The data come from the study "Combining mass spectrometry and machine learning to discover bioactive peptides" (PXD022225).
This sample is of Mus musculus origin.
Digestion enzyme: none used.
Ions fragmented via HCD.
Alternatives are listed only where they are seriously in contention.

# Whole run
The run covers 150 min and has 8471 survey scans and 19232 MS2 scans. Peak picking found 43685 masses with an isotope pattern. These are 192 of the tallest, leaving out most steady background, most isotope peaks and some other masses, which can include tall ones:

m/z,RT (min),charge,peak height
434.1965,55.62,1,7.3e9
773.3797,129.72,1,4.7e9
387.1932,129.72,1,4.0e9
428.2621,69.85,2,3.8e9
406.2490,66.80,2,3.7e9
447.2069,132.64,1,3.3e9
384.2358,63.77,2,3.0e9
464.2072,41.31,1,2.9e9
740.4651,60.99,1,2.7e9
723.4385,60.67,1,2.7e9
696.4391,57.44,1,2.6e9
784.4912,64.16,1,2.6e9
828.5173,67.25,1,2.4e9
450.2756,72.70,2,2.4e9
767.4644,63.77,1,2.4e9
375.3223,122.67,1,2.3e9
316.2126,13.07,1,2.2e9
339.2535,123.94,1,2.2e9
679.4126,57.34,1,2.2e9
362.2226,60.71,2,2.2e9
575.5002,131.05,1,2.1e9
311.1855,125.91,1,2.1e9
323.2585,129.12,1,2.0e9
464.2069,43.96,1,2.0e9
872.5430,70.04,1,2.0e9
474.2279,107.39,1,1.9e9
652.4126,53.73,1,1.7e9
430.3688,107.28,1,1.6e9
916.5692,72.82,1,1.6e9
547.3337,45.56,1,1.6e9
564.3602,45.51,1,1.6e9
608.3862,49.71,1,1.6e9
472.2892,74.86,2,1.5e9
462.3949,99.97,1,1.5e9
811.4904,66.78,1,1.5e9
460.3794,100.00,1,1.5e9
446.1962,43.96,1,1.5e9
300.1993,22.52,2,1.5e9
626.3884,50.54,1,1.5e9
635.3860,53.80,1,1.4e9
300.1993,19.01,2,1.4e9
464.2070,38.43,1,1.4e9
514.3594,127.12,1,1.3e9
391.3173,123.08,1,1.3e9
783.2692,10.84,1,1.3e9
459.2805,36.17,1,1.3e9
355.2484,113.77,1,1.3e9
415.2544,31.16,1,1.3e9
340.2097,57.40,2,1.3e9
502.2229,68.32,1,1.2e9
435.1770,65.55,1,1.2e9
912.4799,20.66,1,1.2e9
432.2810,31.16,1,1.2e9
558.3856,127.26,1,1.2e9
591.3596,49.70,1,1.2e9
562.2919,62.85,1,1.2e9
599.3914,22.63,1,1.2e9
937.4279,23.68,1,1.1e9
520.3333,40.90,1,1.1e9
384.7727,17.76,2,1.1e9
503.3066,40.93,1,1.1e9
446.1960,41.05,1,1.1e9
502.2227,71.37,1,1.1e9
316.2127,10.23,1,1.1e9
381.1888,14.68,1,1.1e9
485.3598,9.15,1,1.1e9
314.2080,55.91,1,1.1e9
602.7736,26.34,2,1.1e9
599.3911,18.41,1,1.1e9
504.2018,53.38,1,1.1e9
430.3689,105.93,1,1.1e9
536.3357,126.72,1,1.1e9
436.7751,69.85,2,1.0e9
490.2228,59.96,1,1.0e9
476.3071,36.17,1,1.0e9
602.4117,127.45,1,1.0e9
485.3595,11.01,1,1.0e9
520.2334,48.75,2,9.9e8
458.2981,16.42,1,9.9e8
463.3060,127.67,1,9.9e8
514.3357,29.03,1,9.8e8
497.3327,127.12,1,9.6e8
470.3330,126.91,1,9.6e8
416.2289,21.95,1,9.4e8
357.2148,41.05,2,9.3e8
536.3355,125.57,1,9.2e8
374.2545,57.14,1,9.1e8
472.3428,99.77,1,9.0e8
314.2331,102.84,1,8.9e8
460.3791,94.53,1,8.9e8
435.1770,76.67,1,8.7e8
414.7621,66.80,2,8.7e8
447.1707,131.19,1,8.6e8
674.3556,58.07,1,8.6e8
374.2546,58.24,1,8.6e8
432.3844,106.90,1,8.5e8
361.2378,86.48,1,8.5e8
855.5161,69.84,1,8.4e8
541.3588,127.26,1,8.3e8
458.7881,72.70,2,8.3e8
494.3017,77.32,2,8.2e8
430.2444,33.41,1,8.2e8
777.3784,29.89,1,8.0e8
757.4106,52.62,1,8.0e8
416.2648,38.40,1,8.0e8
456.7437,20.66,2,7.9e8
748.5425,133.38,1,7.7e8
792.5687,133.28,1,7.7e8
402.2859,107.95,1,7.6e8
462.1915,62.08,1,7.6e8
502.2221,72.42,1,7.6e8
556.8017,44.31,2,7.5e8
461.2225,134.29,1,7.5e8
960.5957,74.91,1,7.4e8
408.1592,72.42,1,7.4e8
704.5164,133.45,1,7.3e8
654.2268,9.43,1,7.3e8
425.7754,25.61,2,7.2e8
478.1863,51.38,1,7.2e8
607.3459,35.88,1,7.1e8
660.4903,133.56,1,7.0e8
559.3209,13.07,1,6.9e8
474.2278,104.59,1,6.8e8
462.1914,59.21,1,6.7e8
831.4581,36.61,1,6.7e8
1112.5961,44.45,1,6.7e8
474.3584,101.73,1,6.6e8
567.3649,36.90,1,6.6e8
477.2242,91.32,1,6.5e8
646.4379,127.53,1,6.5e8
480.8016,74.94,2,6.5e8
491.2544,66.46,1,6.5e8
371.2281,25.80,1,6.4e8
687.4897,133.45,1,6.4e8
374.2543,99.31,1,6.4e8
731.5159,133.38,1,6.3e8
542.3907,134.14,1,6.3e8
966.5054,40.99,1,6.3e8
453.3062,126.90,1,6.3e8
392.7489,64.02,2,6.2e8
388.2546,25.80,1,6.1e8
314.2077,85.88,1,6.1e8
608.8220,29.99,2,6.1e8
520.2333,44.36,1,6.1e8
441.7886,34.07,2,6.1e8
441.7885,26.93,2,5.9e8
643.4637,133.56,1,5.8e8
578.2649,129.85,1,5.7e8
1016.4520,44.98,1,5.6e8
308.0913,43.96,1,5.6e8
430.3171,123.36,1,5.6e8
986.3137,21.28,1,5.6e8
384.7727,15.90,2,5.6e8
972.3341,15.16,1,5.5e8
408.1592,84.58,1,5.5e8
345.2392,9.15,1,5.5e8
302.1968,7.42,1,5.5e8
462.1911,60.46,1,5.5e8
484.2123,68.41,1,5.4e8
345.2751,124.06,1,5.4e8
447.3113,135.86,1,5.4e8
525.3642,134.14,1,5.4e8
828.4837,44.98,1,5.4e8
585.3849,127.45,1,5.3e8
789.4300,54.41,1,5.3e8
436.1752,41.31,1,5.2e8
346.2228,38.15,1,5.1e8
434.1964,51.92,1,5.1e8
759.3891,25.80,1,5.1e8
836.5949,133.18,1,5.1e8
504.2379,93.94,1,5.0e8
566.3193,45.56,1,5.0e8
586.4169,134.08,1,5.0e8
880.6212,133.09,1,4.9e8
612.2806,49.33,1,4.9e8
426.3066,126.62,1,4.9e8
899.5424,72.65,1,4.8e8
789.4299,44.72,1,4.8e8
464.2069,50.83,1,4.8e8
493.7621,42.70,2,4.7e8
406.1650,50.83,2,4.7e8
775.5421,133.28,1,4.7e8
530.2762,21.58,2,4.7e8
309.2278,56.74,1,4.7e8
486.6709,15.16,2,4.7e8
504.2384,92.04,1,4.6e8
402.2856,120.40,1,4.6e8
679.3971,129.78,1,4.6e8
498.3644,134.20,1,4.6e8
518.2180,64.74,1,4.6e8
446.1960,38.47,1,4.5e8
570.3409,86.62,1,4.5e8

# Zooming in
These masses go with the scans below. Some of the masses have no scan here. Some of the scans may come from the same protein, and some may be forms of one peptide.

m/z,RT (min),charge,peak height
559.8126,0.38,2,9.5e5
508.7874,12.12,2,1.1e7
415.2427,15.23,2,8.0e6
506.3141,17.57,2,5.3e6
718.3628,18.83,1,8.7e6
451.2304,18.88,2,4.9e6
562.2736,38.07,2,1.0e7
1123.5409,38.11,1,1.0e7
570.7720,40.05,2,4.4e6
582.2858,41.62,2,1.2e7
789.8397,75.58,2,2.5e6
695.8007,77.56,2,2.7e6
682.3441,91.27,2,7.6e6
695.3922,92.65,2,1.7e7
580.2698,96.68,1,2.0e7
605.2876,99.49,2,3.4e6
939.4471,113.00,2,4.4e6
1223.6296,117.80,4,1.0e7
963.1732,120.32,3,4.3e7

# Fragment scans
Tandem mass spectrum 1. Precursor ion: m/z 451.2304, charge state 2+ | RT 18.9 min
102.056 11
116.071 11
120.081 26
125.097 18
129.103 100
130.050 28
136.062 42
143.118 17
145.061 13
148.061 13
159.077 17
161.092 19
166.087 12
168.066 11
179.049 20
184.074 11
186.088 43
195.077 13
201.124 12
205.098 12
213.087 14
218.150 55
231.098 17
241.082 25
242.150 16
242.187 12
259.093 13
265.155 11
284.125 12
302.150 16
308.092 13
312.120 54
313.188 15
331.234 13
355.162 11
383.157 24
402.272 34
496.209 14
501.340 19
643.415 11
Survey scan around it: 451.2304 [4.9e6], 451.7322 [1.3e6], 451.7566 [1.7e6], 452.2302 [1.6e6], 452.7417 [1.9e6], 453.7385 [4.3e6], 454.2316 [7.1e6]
Peaks accounted for: nothing assigned
Rank 1: unassigned

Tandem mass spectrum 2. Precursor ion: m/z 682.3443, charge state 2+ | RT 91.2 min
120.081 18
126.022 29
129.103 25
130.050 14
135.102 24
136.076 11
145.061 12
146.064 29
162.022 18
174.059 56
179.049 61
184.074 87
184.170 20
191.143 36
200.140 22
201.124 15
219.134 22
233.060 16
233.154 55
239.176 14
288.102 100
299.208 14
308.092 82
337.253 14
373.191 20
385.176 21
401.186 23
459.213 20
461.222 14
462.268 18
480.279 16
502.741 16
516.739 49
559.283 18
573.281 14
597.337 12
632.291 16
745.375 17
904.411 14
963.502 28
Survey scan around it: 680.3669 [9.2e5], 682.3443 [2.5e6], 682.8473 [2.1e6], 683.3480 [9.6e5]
Peaks accounted for:
* 219.134 = y2
* 597.337 = y5
* 963.502 = y9
* 174.059 = b1
* 288.102 = b2
* 401.186 = b3
* 904.411 = b8
* 516.739 = b9²⁺
* 573.281 = b10²⁺
* 201.124 = y2-H2O
* 146.064 = a1
* 373.191 = a3
Rank 1: (+42.01)-MNLSAAHHQISL
Probability correct: 99%

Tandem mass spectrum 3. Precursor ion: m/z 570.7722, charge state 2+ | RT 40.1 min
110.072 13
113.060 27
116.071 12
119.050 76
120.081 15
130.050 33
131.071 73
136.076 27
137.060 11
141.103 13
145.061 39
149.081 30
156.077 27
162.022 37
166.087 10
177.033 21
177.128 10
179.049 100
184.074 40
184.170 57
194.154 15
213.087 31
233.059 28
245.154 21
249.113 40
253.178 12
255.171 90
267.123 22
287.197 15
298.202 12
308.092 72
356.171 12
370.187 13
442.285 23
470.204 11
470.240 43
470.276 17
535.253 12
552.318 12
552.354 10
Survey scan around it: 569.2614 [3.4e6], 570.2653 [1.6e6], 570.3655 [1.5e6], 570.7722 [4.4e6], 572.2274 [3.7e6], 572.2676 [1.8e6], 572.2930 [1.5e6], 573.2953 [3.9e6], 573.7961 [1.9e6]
Peaks accounted for: nothing assigned
Rank 1: not identified

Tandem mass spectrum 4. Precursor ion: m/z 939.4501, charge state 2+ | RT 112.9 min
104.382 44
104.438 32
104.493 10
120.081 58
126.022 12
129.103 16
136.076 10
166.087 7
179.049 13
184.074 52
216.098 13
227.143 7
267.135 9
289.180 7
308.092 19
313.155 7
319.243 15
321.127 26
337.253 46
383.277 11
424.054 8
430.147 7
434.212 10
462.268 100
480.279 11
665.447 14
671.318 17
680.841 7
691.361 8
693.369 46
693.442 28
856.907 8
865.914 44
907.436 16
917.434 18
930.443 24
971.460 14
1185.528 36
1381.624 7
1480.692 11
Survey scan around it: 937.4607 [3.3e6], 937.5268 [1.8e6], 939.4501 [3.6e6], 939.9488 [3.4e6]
Peaks accounted for:
* 166.087 = y1
* 267.135 = y2
* 693.369 = y6
* 971.460 = y8
* 321.127 = b2
* 434.212 = b3
* 691.361 = b5
* 907.436 = b7
* 1185.528 = b9
* 671.318 = b10²⁺
* 856.907 = b14²⁺
* 1381.624 = b11-NH3
* 1480.692 = b12-NH3
* 930.443 = p-H2O²⁺
* 120.081 = imm. F
* 136.076 = imm. Y
Rank 1: (+42.01)-MFLTRSEYDRGVNTF
Probability correct: 99%

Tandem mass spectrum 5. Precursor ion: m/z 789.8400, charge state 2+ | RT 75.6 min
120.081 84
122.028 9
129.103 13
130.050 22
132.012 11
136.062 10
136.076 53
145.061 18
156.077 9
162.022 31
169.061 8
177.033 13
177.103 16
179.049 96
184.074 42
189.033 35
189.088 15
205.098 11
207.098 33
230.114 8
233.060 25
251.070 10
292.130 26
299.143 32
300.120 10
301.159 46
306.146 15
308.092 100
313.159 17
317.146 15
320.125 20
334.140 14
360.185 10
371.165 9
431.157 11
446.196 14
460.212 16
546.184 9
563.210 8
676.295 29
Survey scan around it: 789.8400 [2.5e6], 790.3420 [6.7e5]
Peaks accounted for:
* 207.098 = y2
* 130.050 = b1
* 334.140 = b3
* 563.210 = b5
* 676.295 = b6
* 189.088 = y2-H2O
* 317.146 = y3-H2O
* 169.061 = b2-H2O
* 431.157 = b4-H2O
* 546.184 = b5-NH3
* 306.146 = a3
* 292.130 = SGF internal
* 320.125 = GFD internal
* 120.081 = imm. F
* 136.076 = imm. Y
Rank 1: (+42.01)-SGFDNLNSGFYQTS
Probability correct: 90%

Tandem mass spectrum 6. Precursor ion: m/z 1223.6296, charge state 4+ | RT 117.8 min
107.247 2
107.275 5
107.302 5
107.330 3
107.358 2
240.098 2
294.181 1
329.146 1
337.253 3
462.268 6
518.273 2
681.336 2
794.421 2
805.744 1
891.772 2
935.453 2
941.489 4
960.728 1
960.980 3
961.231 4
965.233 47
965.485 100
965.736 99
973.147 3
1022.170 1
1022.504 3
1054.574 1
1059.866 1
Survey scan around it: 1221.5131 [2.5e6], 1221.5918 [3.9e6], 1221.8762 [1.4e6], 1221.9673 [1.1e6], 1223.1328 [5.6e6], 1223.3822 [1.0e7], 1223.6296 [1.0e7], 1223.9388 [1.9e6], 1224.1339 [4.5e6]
Peaks accounted for: nothing assigned
Rank 1: none found

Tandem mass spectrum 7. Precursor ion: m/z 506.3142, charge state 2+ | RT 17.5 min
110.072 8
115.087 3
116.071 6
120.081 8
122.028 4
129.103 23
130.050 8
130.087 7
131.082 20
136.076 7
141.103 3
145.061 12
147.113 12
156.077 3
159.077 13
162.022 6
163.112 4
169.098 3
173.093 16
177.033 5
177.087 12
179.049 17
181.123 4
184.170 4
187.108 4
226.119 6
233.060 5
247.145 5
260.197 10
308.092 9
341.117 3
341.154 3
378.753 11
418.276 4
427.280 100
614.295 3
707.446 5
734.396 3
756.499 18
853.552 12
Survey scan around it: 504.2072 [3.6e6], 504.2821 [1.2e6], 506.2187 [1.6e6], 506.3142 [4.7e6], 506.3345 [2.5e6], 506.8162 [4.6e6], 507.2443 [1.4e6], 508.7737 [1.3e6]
Peaks accounted for:
* 147.113 = y1
* 260.197 = y2
* 756.499 = y7
* 378.753 = y7²⁺
* 853.552 = y8
* 427.280 = y8²⁺
* 159.077 = b2
* 129.103 = y1-H2O
* 130.087 = y1-NH3
* 418.276 = y8-H2O²⁺
* 131.082 = a2
* 141.103 = AP-CO internal
* 169.098 = AP internal
Rank 1: SAPPKLASLK
Probability correct: 90%

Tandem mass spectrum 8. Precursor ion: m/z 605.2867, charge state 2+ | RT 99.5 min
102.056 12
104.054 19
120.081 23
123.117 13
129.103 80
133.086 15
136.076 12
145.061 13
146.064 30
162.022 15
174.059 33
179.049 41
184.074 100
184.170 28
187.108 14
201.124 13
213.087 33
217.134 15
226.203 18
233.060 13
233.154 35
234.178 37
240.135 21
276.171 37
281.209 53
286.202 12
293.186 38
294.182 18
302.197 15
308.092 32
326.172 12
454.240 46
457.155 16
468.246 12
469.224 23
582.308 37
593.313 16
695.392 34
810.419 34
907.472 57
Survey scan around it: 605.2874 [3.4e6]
Peaks accounted for:
* 469.224 = y3
* 582.308 = y4
* 695.392 = y5
* 810.419 = y6
* 907.472 = y7
* 454.240 = y7²⁺
* 174.059 = b1
* 146.064 = a1
* 326.172 = PDI internal
* 102.056 = imm. E
* 104.054 = imm. M
* 136.076 = imm. Y
Rank 1: (+42.01)-MEPDIIRMY
Probability correct: 99%

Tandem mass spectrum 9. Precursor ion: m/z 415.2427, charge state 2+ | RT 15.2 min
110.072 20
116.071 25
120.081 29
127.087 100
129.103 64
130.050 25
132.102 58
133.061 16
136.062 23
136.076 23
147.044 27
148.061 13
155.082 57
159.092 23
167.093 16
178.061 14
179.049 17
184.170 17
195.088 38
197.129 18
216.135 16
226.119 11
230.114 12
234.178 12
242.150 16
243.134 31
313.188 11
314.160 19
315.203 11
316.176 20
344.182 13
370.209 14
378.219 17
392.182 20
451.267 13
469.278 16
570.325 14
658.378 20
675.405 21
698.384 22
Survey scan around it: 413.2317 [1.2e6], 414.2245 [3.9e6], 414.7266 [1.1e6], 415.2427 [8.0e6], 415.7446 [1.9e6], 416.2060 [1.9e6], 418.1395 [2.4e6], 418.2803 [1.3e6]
Peaks accounted for:
* 132.102 = y1
* 675.405 = y6
* 155.082 = b2
* 370.209 = b4
* 469.278 = b5
* 570.325 = b6
* 698.384 = b7
* 242.150 = y2-H2O
* 243.134 = y2-NH3
* 344.182 = y3-NH3
* 658.378 = y6-NH3
* 378.219 = y7-NH3²⁺
* 451.267 = b5-H2O
* 127.087 = a2
* 216.135 = SK internal
* 230.114 = TQ internal
* 313.188 = PSK internal
* 315.203 = SKV internal
Rank 1: GPSKVTQL
Probability correct: 90%

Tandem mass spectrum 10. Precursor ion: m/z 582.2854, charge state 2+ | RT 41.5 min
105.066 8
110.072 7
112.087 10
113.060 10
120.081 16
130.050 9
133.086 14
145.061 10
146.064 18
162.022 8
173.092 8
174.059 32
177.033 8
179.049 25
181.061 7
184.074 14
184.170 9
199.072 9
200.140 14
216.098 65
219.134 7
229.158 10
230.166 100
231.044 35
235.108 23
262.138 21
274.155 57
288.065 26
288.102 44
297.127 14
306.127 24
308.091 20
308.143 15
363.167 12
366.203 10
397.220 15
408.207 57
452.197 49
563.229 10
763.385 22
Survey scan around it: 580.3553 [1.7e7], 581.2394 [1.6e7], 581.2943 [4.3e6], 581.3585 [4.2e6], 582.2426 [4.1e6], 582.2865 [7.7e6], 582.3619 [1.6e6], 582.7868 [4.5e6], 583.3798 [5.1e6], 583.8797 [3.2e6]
Against scan 2, this peptide measures about 200.12 Da lighter. Recurring here: that scan's b1 and b2. Shifted by that mass: that scan's y5 to 397.220 (y3 here), y9 to 763.385 (y7 here).
Peaks accounted for:
* 397.220 = y3
* 763.385 = y7
* 174.059 = b1
* 288.102 = b2
* 146.064 = a1
* 110.072 = imm. H
Rank 1: (+42.01)-MNLSAAHHQI
Probability correct: 90%

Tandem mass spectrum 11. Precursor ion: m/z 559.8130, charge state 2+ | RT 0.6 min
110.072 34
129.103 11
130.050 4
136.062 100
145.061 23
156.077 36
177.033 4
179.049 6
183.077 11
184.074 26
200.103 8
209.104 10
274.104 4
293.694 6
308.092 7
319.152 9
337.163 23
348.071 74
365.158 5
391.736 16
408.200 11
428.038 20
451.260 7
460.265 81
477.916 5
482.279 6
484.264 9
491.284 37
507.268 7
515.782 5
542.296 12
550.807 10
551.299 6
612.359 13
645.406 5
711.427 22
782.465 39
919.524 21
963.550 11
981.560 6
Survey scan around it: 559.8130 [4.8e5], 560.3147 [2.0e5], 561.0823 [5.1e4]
Peaks accounted for: nothing assigned
Rank 1: none found

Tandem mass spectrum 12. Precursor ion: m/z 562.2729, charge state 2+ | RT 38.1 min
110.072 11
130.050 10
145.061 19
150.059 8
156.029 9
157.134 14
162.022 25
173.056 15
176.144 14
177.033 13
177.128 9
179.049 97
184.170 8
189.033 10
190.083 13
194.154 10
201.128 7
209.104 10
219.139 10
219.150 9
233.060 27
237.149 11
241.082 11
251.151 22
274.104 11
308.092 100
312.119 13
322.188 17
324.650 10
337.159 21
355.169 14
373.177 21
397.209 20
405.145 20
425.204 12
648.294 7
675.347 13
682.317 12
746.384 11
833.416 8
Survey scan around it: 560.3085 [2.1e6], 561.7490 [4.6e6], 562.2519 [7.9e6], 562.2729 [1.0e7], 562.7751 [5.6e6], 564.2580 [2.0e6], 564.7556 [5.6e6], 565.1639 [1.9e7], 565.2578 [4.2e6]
Peaks accounted for:
* 190.083 = y2
* 241.082 = b2
* 312.119 = b3
* 425.204 = b4
* 675.347 = b6
* 746.384 = b7
* 833.416 = b8
* 173.056 = y2-NH3
* 274.104 = y3-NH3
* 682.317 = y7-NH3
* 397.209 = a4
* 110.072 = imm. H
Rank 1: (-17.03)-QEAILHASTNG
Probability correct: 99%

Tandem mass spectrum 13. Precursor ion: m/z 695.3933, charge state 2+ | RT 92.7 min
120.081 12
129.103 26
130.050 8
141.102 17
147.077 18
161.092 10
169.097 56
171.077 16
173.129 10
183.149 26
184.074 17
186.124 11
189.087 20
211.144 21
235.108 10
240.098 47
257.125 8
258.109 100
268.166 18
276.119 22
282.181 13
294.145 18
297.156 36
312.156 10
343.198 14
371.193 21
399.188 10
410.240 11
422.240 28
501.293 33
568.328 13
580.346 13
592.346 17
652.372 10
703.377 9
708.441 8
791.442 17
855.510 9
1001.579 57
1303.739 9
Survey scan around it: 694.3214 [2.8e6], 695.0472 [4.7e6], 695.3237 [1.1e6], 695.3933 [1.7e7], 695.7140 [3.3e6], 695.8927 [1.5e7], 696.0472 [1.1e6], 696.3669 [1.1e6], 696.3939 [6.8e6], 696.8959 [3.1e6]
Peaks accounted for:
* 147.077 = y1
* 294.145 = y2
* 422.240 = y3
* 592.346 = y5
* 791.442 = y7
* 1001.579 = y9
* 501.293 = y9²⁺
* 189.087 = b2
* 276.119 = b3
* 130.050 = y1-NH3
* 703.377 = y6-NH3
* 171.077 = b2-H2O
* 258.109 = b3-H2O
* 371.193 = b4-H2O
* 652.372 = b7-H2O
* 161.092 = a2
* 183.149 = LP-CO internal
* 211.144 = LP internal
* 257.125 = AQG internal
* 282.181 = PLA internal
* 410.240 = PLAQ internal
* 580.346 = PLAQGI internal
* 120.081 = imm. F
Rank 1: STSLPLAQGIKFQ
Probability correct: 99%

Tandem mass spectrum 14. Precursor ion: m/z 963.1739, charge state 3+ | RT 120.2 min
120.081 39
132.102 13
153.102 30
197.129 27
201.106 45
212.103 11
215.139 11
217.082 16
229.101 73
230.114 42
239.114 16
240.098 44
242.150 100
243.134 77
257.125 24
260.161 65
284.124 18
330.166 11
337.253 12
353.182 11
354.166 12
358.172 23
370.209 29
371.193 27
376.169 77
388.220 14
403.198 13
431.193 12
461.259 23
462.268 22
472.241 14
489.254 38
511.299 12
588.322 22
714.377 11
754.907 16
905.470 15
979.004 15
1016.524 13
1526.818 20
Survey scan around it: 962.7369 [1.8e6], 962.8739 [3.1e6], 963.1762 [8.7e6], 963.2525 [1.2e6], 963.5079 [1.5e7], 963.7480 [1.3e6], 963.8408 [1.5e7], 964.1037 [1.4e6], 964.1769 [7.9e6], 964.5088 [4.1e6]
Peaks accounted for: nothing assigned
Rank 1: no reliable match

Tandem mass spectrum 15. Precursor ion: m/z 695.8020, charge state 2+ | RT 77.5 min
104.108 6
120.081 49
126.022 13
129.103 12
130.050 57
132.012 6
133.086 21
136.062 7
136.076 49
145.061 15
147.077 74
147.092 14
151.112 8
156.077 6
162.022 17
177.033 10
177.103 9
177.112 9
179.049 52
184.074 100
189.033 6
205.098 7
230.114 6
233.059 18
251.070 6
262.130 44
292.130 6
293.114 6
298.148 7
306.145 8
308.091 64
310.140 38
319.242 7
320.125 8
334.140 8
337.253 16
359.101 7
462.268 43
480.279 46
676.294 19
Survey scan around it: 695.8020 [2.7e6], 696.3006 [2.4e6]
Compared with scan 5, this peptide measures about 188.08 Da lighter. The peaks in common include scan 5's b1, b3 and b6.
Peaks accounted for:
* 147.077 = y1
* 310.140 = y2
* 130.050 = b1
* 334.140 = b3
* 676.294 = b6
* 292.130 = y2-H2O
* 293.114 = y2-NH3
* 306.145 = a3
* 320.125 = GFD internal
* 120.081 = imm. F
* 136.076 = imm. Y
Rank 1: (+42.01)-SGFDNLNSGFYQ
Probability correct: 90%

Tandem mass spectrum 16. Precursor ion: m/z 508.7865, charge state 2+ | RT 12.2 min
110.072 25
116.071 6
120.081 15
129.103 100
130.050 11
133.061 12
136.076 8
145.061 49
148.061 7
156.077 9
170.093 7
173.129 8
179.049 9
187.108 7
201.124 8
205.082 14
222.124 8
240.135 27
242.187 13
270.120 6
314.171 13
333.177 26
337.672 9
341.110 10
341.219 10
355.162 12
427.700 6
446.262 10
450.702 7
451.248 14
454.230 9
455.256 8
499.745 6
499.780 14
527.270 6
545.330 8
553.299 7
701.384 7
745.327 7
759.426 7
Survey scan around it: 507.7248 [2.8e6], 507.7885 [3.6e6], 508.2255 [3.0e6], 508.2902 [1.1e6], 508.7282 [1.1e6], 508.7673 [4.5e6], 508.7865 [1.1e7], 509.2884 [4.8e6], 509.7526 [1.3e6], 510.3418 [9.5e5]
Peaks accounted for:
* 205.082 = y2
* 333.177 = y3
* 446.262 = y4
* 545.330 = y5
* 759.426 = y7
* 240.135 = b2-H2O
* 355.162 = b3-H2O
* 454.230 = b4-H2O
* 553.299 = b5-H2O
* 455.256 = b8-H2O²⁺
* 499.780 = p-H2O²⁺
* 314.171 = DVV internal
Rank 1: EKDVVIKDA
Probability correct: 99%

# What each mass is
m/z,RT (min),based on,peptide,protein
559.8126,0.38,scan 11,unassigned,-
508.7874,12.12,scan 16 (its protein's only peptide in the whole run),EKDVVIKDA,Lrpprc (rests on one peptide)
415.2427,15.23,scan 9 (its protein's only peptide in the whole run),GPSKVTQL,F8 (rests on one peptide)
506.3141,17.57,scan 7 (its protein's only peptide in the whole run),SAPPKLASLK,Cast (rests on one peptide)
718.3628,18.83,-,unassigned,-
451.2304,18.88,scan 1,unassigned,-
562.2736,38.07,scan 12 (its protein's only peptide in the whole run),(-17.03)-QEAILHASTNG,Sppl2a (rests on one peptide)
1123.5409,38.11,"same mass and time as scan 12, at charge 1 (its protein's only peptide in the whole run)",(-17.03)-QEAILHASTNG,Sppl2a (rests on one peptide)
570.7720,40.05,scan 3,unassigned,-
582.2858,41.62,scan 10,(+42.01)-MNLSAAHHQI,Akr1d1
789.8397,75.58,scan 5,(+42.01)-SGFDNLNSGFYQTS,Yipf5
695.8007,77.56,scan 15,(+42.01)-SGFDNLNSGFYQ,Yipf5
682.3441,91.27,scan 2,(+42.01)-MNLSAAHHQISL,Akr1d1
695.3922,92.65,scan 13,STSLPLAQGIKFQ,Aldh7a1
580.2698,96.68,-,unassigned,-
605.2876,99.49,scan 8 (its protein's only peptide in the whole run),(+42.01)-MEPDIIRMY,Aftph (rests on one peptide)
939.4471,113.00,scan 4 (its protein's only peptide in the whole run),(+42.01)-MFLTRSEYDRGVNTF,Psma5 (rests on one peptide)
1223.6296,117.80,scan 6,unassigned,-
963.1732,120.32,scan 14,unassigned,-

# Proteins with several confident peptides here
- Scans 2 and 10: 2 peptides of Aldo-keto reductase family 1 member D1 (Akr1d1, Q8VCX1). These scans cover residues 1-12 of its 325 residues.
- Scans 5 and 15: 2 peptides of Protein YIPF5 (Yipf5, Q9EQQ2). These scans cover residues 2-15 of its 257 residues.